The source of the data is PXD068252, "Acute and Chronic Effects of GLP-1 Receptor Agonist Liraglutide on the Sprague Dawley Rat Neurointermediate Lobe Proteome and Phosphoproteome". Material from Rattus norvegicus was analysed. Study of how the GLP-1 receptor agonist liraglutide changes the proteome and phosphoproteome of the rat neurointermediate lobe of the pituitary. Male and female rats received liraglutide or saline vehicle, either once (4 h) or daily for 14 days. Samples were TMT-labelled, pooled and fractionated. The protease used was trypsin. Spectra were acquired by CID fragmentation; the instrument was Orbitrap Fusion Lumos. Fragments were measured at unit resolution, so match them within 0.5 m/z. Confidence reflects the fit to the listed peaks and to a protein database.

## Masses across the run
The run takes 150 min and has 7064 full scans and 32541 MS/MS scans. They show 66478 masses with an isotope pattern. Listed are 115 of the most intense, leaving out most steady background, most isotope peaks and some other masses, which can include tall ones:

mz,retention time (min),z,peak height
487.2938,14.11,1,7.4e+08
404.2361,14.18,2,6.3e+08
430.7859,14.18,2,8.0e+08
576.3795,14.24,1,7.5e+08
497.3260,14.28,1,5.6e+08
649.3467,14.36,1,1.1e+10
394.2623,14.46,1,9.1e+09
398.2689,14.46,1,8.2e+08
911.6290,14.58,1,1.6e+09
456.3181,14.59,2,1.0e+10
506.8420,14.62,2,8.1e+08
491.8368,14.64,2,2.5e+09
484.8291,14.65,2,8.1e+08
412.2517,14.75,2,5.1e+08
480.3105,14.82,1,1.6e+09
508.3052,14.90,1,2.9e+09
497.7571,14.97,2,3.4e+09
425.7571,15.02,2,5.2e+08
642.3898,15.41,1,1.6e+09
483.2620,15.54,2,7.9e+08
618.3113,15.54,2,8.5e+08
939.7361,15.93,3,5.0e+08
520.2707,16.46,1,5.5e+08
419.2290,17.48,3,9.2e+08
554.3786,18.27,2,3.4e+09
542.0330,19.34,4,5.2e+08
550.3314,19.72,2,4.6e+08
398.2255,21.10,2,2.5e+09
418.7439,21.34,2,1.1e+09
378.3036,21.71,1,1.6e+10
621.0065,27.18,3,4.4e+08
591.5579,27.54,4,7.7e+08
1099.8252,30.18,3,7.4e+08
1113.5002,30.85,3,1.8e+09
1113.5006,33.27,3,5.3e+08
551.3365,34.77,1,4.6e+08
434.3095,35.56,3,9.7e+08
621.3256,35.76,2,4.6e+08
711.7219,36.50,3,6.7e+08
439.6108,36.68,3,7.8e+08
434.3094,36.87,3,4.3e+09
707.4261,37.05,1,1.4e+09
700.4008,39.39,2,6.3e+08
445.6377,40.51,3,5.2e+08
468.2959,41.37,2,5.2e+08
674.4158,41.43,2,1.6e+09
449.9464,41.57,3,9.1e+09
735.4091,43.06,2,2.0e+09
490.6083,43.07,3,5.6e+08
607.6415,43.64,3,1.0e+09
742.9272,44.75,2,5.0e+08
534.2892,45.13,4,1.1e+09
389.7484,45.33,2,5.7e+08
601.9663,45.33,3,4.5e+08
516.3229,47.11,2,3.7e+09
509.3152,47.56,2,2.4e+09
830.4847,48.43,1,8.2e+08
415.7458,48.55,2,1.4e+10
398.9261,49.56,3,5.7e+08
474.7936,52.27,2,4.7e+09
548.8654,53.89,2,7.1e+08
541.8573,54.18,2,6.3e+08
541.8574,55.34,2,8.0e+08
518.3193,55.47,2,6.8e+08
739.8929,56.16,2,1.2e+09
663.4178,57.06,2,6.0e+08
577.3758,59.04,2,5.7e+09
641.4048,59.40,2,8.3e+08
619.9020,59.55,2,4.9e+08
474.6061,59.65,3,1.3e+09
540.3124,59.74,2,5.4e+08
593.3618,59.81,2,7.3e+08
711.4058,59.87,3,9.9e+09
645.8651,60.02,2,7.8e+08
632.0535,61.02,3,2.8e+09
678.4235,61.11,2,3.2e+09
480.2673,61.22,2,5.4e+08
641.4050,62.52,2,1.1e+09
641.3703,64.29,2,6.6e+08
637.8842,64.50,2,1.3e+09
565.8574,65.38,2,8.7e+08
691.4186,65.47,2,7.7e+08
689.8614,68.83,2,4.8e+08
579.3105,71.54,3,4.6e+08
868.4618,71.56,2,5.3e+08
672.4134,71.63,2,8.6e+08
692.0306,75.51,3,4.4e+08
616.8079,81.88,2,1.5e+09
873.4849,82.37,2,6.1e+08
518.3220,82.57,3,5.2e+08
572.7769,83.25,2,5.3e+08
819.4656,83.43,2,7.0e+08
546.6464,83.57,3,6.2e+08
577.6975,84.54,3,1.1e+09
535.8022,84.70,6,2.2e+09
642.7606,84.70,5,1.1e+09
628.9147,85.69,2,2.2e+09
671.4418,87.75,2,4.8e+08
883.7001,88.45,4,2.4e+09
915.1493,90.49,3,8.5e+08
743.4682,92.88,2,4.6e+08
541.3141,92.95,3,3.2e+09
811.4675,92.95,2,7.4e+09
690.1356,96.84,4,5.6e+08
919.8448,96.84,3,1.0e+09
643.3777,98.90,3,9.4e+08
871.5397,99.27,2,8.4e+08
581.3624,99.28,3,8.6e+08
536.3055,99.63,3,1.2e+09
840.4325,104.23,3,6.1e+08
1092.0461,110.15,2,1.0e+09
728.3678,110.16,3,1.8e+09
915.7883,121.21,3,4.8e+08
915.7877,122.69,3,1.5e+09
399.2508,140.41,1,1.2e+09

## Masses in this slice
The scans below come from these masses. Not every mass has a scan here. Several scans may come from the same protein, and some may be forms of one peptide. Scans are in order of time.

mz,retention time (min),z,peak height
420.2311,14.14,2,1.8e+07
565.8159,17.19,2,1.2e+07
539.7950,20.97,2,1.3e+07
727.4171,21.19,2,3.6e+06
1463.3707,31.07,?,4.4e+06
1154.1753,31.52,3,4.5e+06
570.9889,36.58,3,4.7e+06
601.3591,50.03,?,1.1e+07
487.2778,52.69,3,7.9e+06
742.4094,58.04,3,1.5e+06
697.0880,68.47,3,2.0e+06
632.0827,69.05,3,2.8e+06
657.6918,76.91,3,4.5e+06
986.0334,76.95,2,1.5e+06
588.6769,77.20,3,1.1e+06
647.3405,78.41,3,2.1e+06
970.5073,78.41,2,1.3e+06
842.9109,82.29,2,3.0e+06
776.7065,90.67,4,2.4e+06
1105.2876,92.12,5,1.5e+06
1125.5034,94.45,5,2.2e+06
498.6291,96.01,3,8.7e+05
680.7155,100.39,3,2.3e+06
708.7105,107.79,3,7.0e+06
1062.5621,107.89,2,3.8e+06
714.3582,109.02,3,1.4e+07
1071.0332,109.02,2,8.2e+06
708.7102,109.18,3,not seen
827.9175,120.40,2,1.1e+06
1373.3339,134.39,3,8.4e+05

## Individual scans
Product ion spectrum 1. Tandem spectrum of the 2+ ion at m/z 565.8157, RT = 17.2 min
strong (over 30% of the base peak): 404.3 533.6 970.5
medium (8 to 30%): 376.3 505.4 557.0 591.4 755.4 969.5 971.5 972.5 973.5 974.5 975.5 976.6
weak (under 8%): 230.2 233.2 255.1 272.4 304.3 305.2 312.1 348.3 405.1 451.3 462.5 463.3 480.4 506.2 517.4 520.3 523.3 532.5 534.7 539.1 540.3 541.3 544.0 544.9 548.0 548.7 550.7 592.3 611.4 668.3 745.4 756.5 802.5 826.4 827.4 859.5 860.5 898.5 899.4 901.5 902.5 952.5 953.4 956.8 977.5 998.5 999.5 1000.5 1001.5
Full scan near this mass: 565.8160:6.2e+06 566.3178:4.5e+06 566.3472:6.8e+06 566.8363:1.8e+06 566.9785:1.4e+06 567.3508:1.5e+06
Call: (+304.21)-ASGAPGGGPR
Probability correct: 99%
Source protein: Elongator complex protein 4 (AABR07053185.1, A0ABK0LE95)
Marked peaks:
a1: 348.3
b1: 376.3
b2: 463.3
b3: 520.3
y6-NH3: 523.3
y6: 540.3
y6 isotope: 541.3
parent-H2O^2+: 557.0
b4: 591.4
b4 isotope: 592.3
y8: 668.3
b6: 745.4
y9: 755.4
y9 isotope: 756.5
b7: 802.5
b8: 859.5
b8 isotope: 860.5

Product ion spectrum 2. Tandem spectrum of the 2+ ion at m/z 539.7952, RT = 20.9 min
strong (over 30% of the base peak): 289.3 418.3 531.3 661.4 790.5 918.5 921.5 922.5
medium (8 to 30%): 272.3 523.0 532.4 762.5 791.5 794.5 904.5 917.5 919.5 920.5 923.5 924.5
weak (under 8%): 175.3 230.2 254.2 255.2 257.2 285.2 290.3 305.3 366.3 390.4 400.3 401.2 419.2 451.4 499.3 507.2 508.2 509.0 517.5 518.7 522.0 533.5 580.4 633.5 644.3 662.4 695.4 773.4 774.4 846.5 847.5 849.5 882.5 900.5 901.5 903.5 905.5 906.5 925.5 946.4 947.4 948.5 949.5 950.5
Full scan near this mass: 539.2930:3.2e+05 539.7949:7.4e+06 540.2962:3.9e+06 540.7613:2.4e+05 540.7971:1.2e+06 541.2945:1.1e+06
Call: (+304.21)-IGGEEGGR
Probability correct: 95%
Source protein: Sphingomyelin phosphodiesterase 3 (Smpd3, O35049)
Marked peaks:
y1: 175.3
y3-NH3: 272.3
y3: 289.3
a1: 390.4
y4-H2O: 400.3
y4-NH3: 401.2
b1 or y4: 418.3
parent-H2O^2+: 531.3
b3: 532.4
b3 isotope: 533.5
a4: 633.5
y7-NH3: 644.3
y7 or b4: 661.4
a5: 762.5
b5: 790.5
b5 isotope: 791.5
b6: 847.5
b7: 904.5
b7 isotope: 905.5

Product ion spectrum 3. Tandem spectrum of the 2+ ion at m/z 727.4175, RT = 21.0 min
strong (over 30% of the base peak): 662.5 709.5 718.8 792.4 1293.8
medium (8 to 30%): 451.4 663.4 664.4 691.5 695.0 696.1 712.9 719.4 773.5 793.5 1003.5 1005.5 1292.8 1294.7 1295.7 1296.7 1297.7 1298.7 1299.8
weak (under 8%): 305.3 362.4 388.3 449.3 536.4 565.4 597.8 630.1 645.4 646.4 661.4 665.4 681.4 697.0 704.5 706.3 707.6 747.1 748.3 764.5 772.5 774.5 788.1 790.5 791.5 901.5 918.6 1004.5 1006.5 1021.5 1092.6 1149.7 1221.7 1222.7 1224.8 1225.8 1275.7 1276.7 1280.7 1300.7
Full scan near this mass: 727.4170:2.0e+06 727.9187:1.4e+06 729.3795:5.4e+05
Call: (+304.21)-GSSQQPNK(+304.21)
Probability correct: 99%
Source protein: Diacylglycerol kinase beta (Dgkb, P49621)
Marked peaks:
b1: 362.4
b2: 449.3
y1: 451.4
b3: 536.4
y2: 565.4
y3-NH3: 645.4
b4-H2O: 646.4
y3: 662.5
y3 isotope: 663.4
b4: 664.4
b4 isotope: 665.4
parent-H2O^2+: 718.8
a5: 764.5
y4-NH3: 773.5
y4: 790.5
y4 isotope: 791.5
b5: 792.4
b5 isotope: 793.5
y5-NH3: 901.5
y5: 918.6
b7: 1003.5
b7 isotope: 1004.5
y6: 1005.5
y6 isotope: 1006.5
y7: 1092.6

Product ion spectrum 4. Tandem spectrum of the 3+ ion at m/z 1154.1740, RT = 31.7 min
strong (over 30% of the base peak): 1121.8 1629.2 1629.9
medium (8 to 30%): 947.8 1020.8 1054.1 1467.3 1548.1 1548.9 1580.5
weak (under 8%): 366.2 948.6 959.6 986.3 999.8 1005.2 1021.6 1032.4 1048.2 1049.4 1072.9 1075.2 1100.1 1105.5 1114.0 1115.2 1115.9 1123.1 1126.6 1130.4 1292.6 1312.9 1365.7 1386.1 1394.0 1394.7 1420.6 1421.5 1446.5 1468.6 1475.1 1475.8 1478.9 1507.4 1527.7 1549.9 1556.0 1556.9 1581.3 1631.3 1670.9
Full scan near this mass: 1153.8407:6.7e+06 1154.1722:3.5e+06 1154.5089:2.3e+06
Call: unidentified

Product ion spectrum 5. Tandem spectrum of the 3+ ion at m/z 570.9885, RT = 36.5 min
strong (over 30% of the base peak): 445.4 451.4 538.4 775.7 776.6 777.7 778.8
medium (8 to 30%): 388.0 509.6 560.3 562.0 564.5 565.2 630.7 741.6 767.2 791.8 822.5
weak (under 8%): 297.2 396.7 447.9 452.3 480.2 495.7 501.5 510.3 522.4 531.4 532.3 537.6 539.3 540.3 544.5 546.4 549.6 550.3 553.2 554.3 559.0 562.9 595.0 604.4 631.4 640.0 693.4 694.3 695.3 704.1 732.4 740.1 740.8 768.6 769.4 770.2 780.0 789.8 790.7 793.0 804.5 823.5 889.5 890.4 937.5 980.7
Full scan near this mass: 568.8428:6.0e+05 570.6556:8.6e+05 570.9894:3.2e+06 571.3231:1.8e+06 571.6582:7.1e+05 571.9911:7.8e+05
Call: (+304.21)-SRPEDEELK(+304.21)
Probability correct: 98%
Source protein: Acyl-CoA binding domain containing 7 (Acbd7, A0ABK0LD72)
Marked peaks:
b4^2+: 388.0
b5^2+: 445.4
y1: 451.4
y1 isotope: 452.3
b6^2+: 509.6
y2: 564.5
b8^2+: 630.7
y3: 693.4
y3 isotope: 694.3
y4: 822.5
y4 isotope: 823.5
b5: 889.5
b5 isotope: 890.4
y5: 937.5

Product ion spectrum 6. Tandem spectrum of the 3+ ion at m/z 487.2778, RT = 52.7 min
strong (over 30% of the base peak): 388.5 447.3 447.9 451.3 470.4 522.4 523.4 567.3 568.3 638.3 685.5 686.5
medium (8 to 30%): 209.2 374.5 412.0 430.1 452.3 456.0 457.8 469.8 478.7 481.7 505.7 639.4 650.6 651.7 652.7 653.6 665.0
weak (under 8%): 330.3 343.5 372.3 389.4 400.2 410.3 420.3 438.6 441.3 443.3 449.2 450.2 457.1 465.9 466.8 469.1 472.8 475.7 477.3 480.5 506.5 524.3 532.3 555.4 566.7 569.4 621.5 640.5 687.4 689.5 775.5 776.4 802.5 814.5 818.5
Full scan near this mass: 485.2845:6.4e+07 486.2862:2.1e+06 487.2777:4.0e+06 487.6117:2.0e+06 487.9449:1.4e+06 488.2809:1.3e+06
Call: (+304.21)-FDAHYAK(+304.21)
Probability correct: 99%
Source protein: Sulfotransferase 1A1 (Sult1a1, P17988)
Marked peaks:
b4^2+: 388.5
y4^2+: 412.0
y5^2+: 447.3
y1: 451.3
b5^2+: 469.8
b6^2+: 505.7
y2: 522.4
y2 isotope: 523.4
b2: 567.3
b3: 638.3
y3: 685.5
b4: 775.5

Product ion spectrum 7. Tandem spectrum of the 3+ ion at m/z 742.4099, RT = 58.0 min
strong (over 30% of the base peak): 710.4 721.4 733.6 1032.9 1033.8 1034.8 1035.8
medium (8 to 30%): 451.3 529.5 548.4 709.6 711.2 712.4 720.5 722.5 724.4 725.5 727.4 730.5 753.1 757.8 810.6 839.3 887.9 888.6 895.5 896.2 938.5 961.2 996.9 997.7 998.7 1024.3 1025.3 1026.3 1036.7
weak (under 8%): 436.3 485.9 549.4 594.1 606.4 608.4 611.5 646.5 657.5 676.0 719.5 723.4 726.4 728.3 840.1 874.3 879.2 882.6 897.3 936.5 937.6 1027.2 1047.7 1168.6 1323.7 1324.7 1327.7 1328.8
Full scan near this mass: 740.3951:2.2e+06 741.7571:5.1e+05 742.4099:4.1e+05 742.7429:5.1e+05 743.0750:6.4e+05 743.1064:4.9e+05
Call: (+304.21)-MGLDC(+57.02)GTESSK(+304.21)K(+304.21)
Probability correct: 90%
Source protein: Phosphoglycerate kinase 1 (Pgk1, P16617)
Marked peaks:
b1: 436.3
y1: 451.3
y3^2+: 485.9
y4^2+: 529.5
y5^2+: 594.1
b3: 606.4
b4: 721.4
b4 isotope: 722.5
y8^2+: 753.1
y9^2+: 810.6
b11^2+: 887.9
y11^2+: 895.5
b6: 938.5
b8: 1168.6
y7-NH3: 1327.7
y7-NH3 isotope: 1328.8

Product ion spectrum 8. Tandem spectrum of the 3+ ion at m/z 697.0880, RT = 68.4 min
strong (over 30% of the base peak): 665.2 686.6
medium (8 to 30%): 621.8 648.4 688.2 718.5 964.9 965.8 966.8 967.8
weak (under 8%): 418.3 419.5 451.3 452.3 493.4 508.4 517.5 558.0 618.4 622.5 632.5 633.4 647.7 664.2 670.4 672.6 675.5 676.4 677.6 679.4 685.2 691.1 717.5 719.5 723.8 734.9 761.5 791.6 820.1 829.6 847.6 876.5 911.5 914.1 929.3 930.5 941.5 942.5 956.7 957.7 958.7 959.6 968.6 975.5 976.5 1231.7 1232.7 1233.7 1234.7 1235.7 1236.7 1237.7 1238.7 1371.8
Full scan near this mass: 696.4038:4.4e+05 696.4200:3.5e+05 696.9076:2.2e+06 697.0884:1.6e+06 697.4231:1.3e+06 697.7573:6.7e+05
Call: (+304.21)-K(+304.21)TFEQEPLGK(+304.21)
Probability correct: 99%
Source protein: Netrin receptor UNC5C (Unc5c, Q761X5)
Marked peaks:
y1: 451.3
b3^2+: 493.4
y2: 508.4
b4^2+: 558.0
b5^2+: 621.8
b6^2+: 686.6
y4: 718.5
y4 isotope: 719.5
b7^2+: 734.9
b8^2+: 791.6
b9^2+: 820.1
y5-H2O: 829.6
y5: 847.6
y6: 975.5
y6 isotope: 976.5
b6: 1371.8

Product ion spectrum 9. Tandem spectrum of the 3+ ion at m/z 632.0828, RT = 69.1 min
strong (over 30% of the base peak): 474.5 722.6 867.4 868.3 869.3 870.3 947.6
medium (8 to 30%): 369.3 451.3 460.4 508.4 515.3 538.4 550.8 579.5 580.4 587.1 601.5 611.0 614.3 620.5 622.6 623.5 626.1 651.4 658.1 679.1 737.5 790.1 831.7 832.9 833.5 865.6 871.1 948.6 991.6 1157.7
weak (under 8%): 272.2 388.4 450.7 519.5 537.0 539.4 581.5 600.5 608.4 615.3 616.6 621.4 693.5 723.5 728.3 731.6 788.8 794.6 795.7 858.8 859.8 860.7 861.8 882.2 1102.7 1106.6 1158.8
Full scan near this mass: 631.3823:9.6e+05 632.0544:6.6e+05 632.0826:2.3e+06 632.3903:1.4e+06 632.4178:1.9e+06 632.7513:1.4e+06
Call: (+304.21)-K(+304.21)PLPQALSK(+304.21)
Probability correct: 99%
Source protein: Exosome complex component 10 (Exosc10, D4A1X2)
Marked peaks:
b1^2+: 369.3
y1: 451.3
y6^2+ or b3^2+: 474.5
y2: 538.4
y2 isotope: 539.4
y8^2+: 579.5
b5^2+: 587.1
b6^2+: 622.6
parent-H2O^3+: 626.1
y3: 651.4
b7^2+: 679.1
y4 or b8^2+: 722.6
b1: 737.5
y5-NH3: 833.5
y6: 947.6
y6 isotope: 948.6
y8: 1157.7
y8 isotope: 1158.8

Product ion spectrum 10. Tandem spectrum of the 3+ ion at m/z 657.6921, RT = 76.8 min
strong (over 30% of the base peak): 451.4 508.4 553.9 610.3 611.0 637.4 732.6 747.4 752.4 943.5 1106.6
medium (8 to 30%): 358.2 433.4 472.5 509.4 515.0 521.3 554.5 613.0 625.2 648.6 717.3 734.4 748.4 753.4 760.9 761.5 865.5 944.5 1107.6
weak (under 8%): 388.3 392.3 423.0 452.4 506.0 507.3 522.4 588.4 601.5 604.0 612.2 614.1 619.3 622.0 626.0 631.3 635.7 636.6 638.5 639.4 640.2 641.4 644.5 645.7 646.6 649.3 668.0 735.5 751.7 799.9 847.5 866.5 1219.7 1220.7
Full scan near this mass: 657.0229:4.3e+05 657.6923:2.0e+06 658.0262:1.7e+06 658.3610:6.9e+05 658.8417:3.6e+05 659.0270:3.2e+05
Call: (+304.21)-SEPEPVYIDEGK(+304.21)
Probability correct: 99%
Source protein: Signal transducing adapter molecule 2 (Stam2, Q5XHY7)
Marked peaks:
b1: 392.3
y5^2+ or y1-H2O: 433.4
y1: 451.4
y1 isotope: 452.4
b6^2+: 472.5
y2: 508.4
y2 isotope: 509.4
y6^2+: 515.0
b2: 521.3
b2 isotope: 522.4
b7^2+: 553.9
b8^2+: 610.3
y8^2+: 613.0
y3-H2O: 619.3
y3: 637.4
y3 isotope: 638.5
b9^2+: 668.0
b10^2+: 732.6
y4-H2O: 734.4
b4: 747.4
b4 isotope: 748.4
y4: 752.4
y4 isotope: 753.4
b11^2+: 760.9
y5-H2O: 847.5
y5: 865.5
y5 isotope: 866.5
b6: 943.5
b6 isotope: 944.5
b7: 1106.6
b7 isotope: 1107.6
b8: 1219.7
b8 isotope: 1220.7

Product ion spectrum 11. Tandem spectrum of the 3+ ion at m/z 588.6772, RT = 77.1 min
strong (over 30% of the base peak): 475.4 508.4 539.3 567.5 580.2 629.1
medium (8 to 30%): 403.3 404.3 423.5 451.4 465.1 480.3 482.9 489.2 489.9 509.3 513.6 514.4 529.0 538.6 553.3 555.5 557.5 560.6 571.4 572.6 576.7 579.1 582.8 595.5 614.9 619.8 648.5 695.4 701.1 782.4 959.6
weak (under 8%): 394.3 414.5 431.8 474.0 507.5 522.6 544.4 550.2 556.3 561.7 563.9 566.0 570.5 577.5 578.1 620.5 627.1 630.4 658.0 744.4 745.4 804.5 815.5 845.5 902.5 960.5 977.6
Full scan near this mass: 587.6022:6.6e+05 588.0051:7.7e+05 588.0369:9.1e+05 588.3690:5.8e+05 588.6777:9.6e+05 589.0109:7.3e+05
Call: (+304.21)-GIPGDASGPLSGK(+304.21)
Probability correct: 99%
Source protein: Cytoplasmic dynein 2 heavy chain 1 (Dync2h1, Q9JJ79)
Marked peaks:
y5^2+: 403.3
y6^2+: 431.8
y1: 451.4
b2 or y7^2+: 475.4
b8^2+: 480.3
y2: 508.4
y2 isotope: 509.3
b9^2+: 529.0
a3: 544.4
parent-H2O^3+: 582.8
y3: 595.5
b11^2+: 629.1
b12-H2O^2+: 648.5
b5: 744.4
b6: 815.5
b7: 902.5
b8: 959.6
b8 isotope: 960.5

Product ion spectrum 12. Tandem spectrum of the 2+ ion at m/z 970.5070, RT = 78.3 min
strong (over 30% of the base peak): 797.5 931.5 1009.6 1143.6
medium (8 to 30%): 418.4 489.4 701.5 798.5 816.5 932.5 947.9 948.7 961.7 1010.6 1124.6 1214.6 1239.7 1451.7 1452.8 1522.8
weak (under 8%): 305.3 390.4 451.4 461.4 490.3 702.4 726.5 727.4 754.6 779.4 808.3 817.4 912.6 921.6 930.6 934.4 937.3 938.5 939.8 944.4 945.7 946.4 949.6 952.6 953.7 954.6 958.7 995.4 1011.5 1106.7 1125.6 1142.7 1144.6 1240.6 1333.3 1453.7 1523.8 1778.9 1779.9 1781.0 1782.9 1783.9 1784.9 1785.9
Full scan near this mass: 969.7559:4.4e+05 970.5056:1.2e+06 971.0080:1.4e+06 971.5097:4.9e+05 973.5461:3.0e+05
Call: (+304.21)-LAPDDDPDAPAAQLAR
Probability correct: 99%
Source protein: ProSAAS (Pcsk1n, Q9QXU9)
Marked peaks:
a1: 390.4
b1: 418.4
a2: 461.4
b2: 489.4
b2 isotope: 490.3
b4: 701.5
b4 isotope: 702.4
y7: 726.5
y7 isotope: 727.4
y8: 797.5
b5: 816.5
b5 isotope: 817.4
y9: 912.6
b6: 931.5
b6 isotope: 932.5
parent-H2O^2+: 961.7
y10: 1009.6
y11-H2O: 1106.7
y11: 1124.6
b8: 1143.6
b8 isotope: 1144.6
b9: 1214.6
y12: 1239.7
y12 isotope: 1240.6
y14: 1451.7
y14 isotope: 1452.8
y15: 1522.8
y15 isotope: 1523.8

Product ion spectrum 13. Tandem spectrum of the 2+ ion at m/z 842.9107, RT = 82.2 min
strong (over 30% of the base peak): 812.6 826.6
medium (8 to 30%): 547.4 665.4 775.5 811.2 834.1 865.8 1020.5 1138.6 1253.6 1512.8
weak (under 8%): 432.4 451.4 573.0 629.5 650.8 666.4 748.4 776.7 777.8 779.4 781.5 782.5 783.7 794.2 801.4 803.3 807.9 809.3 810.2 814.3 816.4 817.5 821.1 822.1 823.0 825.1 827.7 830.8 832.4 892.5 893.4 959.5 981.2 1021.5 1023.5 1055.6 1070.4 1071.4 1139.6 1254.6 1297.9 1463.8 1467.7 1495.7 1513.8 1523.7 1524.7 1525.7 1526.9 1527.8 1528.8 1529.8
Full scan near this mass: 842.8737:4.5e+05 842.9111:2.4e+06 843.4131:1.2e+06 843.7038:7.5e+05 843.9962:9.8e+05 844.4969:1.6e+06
Call: unknown

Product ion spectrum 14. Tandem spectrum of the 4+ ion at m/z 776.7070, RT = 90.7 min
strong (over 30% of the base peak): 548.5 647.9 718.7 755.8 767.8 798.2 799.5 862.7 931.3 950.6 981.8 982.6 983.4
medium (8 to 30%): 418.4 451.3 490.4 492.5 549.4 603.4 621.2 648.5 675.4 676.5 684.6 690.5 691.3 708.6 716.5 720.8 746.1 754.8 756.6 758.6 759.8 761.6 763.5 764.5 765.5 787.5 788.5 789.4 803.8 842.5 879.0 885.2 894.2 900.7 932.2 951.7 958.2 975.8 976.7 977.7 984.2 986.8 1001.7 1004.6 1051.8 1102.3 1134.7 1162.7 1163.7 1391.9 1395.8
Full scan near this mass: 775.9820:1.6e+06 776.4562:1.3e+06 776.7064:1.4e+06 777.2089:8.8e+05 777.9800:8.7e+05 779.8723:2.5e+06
Call: (+304.21)-GQLLALTIQHEK(+304.21)PDLEEQK(+304.21) selected as M+1
Probability correct: 99%
Source protein: Cytoplasmic dynein 2 heavy chain 1 (Dync2h1, Q9JJ79)
Marked peaks:
y1: 451.3
b2: 490.4
b3: 603.4
b12^3+: 647.9
b10^2+ or y3-H2O: 690.5
y3: 708.6
b4: 716.5
b14^3+: 718.7
b11-H2O^2+: 746.1
b11^2+: 754.8
b5: 787.5
y8^2+: 798.2
y9^2+: 862.7
b6: 900.7
y10^2+: 931.3
y5: 950.6
y5 isotope: 951.7
b7: 1001.7
y12^2+: 1051.8
y13^2+: 1102.3
y7: 1162.7
y7 isotope: 1163.7

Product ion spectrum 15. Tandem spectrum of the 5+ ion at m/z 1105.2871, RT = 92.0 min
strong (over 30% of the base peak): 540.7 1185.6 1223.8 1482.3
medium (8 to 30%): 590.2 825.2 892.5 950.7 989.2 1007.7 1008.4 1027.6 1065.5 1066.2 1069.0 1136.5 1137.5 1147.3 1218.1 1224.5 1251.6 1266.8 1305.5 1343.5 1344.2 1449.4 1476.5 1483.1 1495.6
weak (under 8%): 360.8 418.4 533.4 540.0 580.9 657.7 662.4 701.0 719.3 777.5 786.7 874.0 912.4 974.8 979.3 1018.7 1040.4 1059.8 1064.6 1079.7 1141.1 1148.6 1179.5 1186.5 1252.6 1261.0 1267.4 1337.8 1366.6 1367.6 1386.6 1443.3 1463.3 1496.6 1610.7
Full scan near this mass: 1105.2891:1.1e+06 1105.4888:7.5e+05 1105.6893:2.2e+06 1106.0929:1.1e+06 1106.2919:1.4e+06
Call: (+304.21)-LDEDDDEDDEDDEDDEDDDDDDFDEEETEEK(+304.21)VPVK(+304.21)K(+304.21)
Probability correct: 99%
Source protein: Nucleophosmin (Npm1, P13084)
Marked peaks:
b1: 418.4
b2: 533.4
y4^2+: 540.7
y5^2+: 590.2
b3: 662.4
b4: 777.5
b5: 892.5
b6: 1007.7
y18^3+: 1027.6
y19^3+: 1065.5
y4: 1079.7
b7: 1136.5
b7 isotope: 1137.5
y21^3+: 1147.3
y22^3+: 1185.6
y23^3+: 1223.8
b8: 1251.6
b8 isotope: 1252.6
y24^3+: 1266.8
y26^3+: 1343.5
b9: 1366.6
b9 isotope: 1367.6
y29^3+: 1463.3
b10: 1495.6
b10 isotope: 1496.6
b11: 1610.7

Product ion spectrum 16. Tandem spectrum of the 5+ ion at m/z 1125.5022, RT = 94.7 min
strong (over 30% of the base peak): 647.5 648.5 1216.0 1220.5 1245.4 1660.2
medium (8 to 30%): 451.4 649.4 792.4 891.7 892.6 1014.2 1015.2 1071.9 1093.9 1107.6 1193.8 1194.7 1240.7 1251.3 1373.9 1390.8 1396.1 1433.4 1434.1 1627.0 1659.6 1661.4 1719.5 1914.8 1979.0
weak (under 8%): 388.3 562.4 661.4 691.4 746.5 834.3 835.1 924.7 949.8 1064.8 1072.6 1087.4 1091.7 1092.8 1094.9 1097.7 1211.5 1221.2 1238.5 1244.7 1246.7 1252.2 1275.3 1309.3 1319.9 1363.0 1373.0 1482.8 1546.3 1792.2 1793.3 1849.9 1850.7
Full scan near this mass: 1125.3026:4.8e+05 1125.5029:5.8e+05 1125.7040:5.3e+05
Call: (+304.21)-VK(+304.21)LDEDDDEDDEDDEDDEDDDDDDFDEEETEEK(+304.21)VPVK(+304.21) selected as M+2
Probability correct: 90%
Source protein: Nucleophosmin (Npm1, P13084)
Marked peaks:
y1: 451.4
y3: 647.5
y3 isotope: 648.5
y4: 746.5
b12^2+: 1014.2
b4: 1064.8
b13^2+: 1071.9
b5: 1193.8
b5 isotope: 1194.7
b16^2+: 1251.3
b23^2+: 1660.2

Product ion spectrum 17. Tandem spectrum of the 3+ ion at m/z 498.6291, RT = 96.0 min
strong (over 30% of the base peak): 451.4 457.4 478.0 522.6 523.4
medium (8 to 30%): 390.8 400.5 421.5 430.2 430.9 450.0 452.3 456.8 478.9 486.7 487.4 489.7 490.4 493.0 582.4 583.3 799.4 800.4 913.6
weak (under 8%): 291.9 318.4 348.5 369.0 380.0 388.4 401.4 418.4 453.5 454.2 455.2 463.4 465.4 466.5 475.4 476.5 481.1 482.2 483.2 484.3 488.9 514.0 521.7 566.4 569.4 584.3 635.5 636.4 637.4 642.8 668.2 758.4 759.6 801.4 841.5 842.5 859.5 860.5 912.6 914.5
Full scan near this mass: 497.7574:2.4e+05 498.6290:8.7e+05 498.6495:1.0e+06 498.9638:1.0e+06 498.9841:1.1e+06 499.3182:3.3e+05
Call: (+304.21)-ISMYLMK(+304.21)
Probability correct: 70%
Marked peaks:
b4^2+: 400.5
b1: 418.4
y4^2+: 430.2
y1: 451.4
y1 isotope: 452.3
b5^2+: 456.8
parent-H2O^3+: 493.0
b6^2+: 522.6
y2: 582.4
y2 isotope: 583.3
b4: 799.4
b5: 912.6

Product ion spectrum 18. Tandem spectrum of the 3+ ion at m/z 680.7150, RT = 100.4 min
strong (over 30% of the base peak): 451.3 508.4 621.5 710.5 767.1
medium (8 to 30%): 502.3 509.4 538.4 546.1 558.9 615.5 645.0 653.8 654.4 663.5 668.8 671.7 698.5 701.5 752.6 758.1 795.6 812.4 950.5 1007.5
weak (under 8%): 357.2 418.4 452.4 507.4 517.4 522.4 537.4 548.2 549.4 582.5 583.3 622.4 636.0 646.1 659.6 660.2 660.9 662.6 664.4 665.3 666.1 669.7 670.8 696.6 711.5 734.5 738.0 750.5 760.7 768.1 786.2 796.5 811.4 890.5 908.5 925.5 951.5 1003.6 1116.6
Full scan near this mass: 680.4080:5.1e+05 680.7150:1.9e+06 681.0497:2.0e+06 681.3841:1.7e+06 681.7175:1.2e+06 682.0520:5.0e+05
Call: (+304.21)-LSC(+57.02)DGLGPSDLLGK(+304.21)
Probability correct: 99%
Source protein: cGMP-dependent 3',5'-cyclic phosphodiesterase (Pde2a, Q01062)
Marked peaks:
b1: 418.4
y1: 451.3
y1 isotope: 452.4
y2: 508.4
y2 isotope: 509.4
y7^2+: 517.4
y8^2+: 546.1
y3: 621.5
y3 isotope: 622.4
b10-H2O^2+: 645.0
b10^2+: 653.8
b11-H2O^2+: 701.5
b11^2+: 710.5
y4: 734.5
b12-H2O^2+: 758.1
b12^2+: 767.1
b13^2+: 795.6
b6: 950.5
b6 isotope: 951.5
b7: 1007.5

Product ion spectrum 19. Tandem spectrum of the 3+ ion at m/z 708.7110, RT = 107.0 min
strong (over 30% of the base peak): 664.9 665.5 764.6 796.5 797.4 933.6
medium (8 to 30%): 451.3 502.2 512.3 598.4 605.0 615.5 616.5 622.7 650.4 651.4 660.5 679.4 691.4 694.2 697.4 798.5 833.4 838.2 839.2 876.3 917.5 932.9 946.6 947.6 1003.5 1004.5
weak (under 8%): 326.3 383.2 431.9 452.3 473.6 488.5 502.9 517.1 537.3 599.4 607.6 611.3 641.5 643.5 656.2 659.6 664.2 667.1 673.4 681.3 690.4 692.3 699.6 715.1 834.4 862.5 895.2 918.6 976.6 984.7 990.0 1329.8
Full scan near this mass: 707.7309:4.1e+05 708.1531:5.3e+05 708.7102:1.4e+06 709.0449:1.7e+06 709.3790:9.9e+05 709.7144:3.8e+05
Call: (+304.21)-AVDQDLGPEVPPENVLGA
Probability correct: 90%
Source protein: ProSAAS (Pcsk1n, Q9QXU9)
Marked peaks:
b9^2+: 615.5
b10^2+: 664.9
y7-H2O: 681.3
a4: 690.4
y7: 699.6
y8: 796.5
b5: 833.4
b5 isotope: 834.4
b15^2+: 932.9
b6: 946.6
b6 isotope: 947.6
b7: 1003.5
b7 isotope: 1004.5

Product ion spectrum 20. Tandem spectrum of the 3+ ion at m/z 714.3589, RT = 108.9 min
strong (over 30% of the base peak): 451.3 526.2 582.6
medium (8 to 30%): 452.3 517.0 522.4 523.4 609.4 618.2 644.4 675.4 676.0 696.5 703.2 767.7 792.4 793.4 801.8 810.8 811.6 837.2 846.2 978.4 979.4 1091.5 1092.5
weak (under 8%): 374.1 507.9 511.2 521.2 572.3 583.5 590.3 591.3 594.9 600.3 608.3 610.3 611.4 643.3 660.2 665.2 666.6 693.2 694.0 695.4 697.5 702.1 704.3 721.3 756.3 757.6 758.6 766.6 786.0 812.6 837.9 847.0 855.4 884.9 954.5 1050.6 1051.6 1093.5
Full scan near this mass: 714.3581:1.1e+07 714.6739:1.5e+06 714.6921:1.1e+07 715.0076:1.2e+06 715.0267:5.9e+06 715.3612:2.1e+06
Call: (+42.01)-SDEFSLADALPEQSSAK(+304.21)
Probability correct: 99%
Source protein: MAPK-interacting and spindle-stabilizing protein-like (Mapk1ip1l, A6KE44)
Marked peaks:
b3: 374.1
y1: 451.3
y1 isotope: 452.3
b4: 521.2
y2: 522.4
y2 isotope: 523.4
y7^2+: 526.2
y8^2+: 582.6
b5-H2O: 590.3
b5-H2O isotope: 591.3
b11^2+: 594.9
b5: 608.3
y3: 609.4
y3 isotope: 610.3
y9^2+: 618.2
y10^2+: 675.4
y4: 696.5
y4 isotope: 697.5
b6: 721.3
y12^2+: 767.7
b7: 792.4
b7 isotope: 793.4
b15^2+ or y13^2+: 810.8
b16^2+: 846.2
b9: 978.4
y7: 1050.6
y7 isotope: 1051.6
b10: 1091.5

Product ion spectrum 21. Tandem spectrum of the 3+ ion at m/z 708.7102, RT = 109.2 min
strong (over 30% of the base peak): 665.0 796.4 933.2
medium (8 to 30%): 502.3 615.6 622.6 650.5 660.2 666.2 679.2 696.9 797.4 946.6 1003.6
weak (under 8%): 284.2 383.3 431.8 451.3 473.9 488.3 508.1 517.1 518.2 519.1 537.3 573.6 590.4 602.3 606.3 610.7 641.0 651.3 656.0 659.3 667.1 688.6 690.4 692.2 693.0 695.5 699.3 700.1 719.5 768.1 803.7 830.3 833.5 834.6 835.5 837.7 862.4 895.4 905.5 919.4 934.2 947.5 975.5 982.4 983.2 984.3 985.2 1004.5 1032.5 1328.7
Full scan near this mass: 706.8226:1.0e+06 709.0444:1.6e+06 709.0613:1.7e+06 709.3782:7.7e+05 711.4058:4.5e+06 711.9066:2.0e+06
The same precursor as scan 19, but 2 min later. The peaks in common include that scan's b5, b6, b7, b9^2+, b10^2+, b15^2+, y7 and y8.
Call: (+304.21)-AVDQDLGPEVPPENVLGA
Probability correct: 90%
Source protein: ProSAAS (Pcsk1n, Q9QXU9)
Marked peaks:
b7^2+: 502.3
b3: 590.4
y6: 602.3
b9^2+: 615.6
b10^2+: 665.0
y7: 699.3
y8: 796.4
y8 isotope: 797.4
b5: 833.5
y9: 895.4
b15^2+: 933.2
b6: 946.6
b6 isotope: 947.5
b7: 1003.6
b7 isotope: 1004.5
b10: 1328.7

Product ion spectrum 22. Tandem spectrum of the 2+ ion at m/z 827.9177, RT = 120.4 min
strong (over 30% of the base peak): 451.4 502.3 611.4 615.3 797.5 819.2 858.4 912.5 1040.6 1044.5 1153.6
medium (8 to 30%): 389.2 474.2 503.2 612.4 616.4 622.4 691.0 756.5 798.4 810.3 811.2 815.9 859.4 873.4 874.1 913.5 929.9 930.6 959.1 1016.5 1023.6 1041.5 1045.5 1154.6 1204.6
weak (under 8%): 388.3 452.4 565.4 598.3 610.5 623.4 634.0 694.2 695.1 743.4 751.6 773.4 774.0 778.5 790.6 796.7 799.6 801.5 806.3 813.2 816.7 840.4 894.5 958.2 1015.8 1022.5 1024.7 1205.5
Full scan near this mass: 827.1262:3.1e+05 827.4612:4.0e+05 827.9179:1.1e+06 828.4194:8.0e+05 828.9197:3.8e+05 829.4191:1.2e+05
Call: (+42.01)-TMNLLQDWC(+57.02)K(+304.21)
Probability correct: 99%
Source protein: PNMA family member 8B (Pnma8b, D3ZQN3)
Marked peaks:
b3: 389.2
y1: 451.4
y1 isotope: 452.4
a4: 474.2
b4: 502.3
b4 isotope: 503.2
b5-NH3: 598.3
y2: 611.4
y2 isotope: 612.4
b5: 615.3
b5 isotope: 616.4
y7^2+: 634.0
y8^2+: 691.0
b6: 743.4
y9^2+: 756.5
y3: 797.5
y3 isotope: 798.4
parent-H2O^2+: 819.2
b7-H2O: 840.4
b7: 858.4
b7 isotope: 859.4
y4-H2O: 894.5
y4: 912.5
y4 isotope: 913.5
a8: 1016.5
y5-H2O: 1022.5
y5-NH3: 1023.6
y5-NH3 isotope: 1024.7
y5: 1040.6
y5 isotope: 1041.5
b8: 1044.5
b8 isotope: 1045.5
y6: 1153.6
y6 isotope: 1154.6
b9: 1204.6
b9 isotope: 1205.5

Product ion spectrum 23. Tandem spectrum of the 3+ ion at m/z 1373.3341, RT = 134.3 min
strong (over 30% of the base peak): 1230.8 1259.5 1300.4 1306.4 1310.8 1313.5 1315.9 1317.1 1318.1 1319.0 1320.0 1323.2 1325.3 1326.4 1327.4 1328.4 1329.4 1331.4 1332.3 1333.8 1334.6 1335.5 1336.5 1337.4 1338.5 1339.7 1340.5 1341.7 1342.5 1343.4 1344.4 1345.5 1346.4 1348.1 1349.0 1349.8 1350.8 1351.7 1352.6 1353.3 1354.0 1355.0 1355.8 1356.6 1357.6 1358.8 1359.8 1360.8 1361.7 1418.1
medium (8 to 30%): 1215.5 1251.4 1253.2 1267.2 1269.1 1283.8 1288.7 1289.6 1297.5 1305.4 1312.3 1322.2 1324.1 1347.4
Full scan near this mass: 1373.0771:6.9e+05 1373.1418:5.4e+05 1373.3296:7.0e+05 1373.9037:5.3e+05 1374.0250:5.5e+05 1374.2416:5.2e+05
Call: no peptide assigned

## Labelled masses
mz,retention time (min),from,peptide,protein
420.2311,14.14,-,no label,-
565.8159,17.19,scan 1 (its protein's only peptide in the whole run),(+304.21)-ASGAPGGGPR,Elongator complex protein 4 (A0ABK0LE95) (rests on one peptide)
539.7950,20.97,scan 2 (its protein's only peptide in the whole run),(+304.21)-IGGEEGGR,Smpd3 (rests on one peptide)
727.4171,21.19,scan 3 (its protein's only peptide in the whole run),(+304.21)-GSSQQPNK(+304.21),Dgkb (rests on one peptide)
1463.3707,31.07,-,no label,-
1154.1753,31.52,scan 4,no label,-
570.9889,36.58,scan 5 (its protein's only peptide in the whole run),(+304.21)-SRPEDEELK(+304.21),Acbd7 (rests on one peptide)
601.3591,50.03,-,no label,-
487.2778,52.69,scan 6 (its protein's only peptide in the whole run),(+304.21)-FDAHYAK(+304.21),Sult1a1 (rests on one peptide)
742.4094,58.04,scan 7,(+304.21)-MGLDC(+57.02)GTESSK(+304.21)K(+304.21),Pgk1
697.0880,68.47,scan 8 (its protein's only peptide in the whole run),(+304.21)-K(+304.21)TFEQEPLGK(+304.21),Unc5c (rests on one peptide)
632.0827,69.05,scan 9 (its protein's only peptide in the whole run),(+304.21)-K(+304.21)PLPQALSK(+304.21),Exosc10 (rests on one peptide)
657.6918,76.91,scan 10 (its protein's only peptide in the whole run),(+304.21)-SEPEPVYIDEGK(+304.21),Stam2 (rests on one peptide)
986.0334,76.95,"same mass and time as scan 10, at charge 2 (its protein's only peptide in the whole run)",(+304.21)-SEPEPVYIDEGK(+304.21),Stam2 (rests on one peptide)
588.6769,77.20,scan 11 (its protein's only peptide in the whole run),(+304.21)-GIPGDASGPLSGK(+304.21),Dync2h1 (rests on one peptide)
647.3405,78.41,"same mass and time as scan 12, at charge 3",(+304.21)-LAPDDDPDAPAAQLAR,Pcsk1n
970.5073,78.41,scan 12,(+304.21)-LAPDDDPDAPAAQLAR,Pcsk1n
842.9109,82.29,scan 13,no label,-
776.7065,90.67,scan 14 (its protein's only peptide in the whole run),(+304.21)-GQLLALTIQHEK(+304.21)PDLEEQK(+304.21) selected as M+1,Dync2h1 (rests on one peptide)
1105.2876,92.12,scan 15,(+304.21)-LDEDDDEDDEDDEDDEDDDDDDFDEEETEEK(+304.21)VPVK(+304.21)K(+304.21),Npm1
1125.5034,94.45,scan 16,(+304.21)-VK(+304.21)LDEDDDEDDEDDEDDEDDDDDDFDEEETEEK(+304.21)VPVK(+304.21) selected as M+2,Npm1
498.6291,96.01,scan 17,(+304.21)-ISMYLMK(+304.21) (uncertain),-
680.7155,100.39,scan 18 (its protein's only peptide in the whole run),(+304.21)-LSC(+57.02)DGLGPSDLLGK(+304.21),Pde2a (rests on one peptide)
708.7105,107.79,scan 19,(+304.21)-AVDQDLGPEVPPENVLGA,Pcsk1n
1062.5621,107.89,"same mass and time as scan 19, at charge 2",(+304.21)-AVDQDLGPEVPPENVLGA,Pcsk1n
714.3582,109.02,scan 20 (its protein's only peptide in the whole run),(+42.01)-SDEFSLADALPEQSSAK(+304.21),Mapk1ip1l (rests on one peptide)
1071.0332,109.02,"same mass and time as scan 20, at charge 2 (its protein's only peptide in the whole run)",(+42.01)-SDEFSLADALPEQSSAK(+304.21),Mapk1ip1l (rests on one peptide)
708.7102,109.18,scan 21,(+304.21)-AVDQDLGPEVPPENVLGA,Pcsk1n
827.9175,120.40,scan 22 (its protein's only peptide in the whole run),(+42.01)-TMNLLQDWC(+57.02)K(+304.21),Pnma8b (rests on one peptide)
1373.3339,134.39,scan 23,no label,-

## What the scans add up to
- Scans 11 and 14: 2 peptides of Cytoplasmic dynein 2 heavy chain 1 (Dync2h1, Q9JJ79). These scans cover residues 465-477 and 3400-3418 of its 4306 residues.
- Scans 12, 19 and 21: 2 peptides of ProSAAS (Pcsk1n, Q9QXU9). These scans cover residues 123-138 and 221-238 of its 260 residues.
- Scans 15 and 16: 2 peptides of Nucleophosmin (Npm1, P13084). These scans cover residues 156-193 of its 292 residues.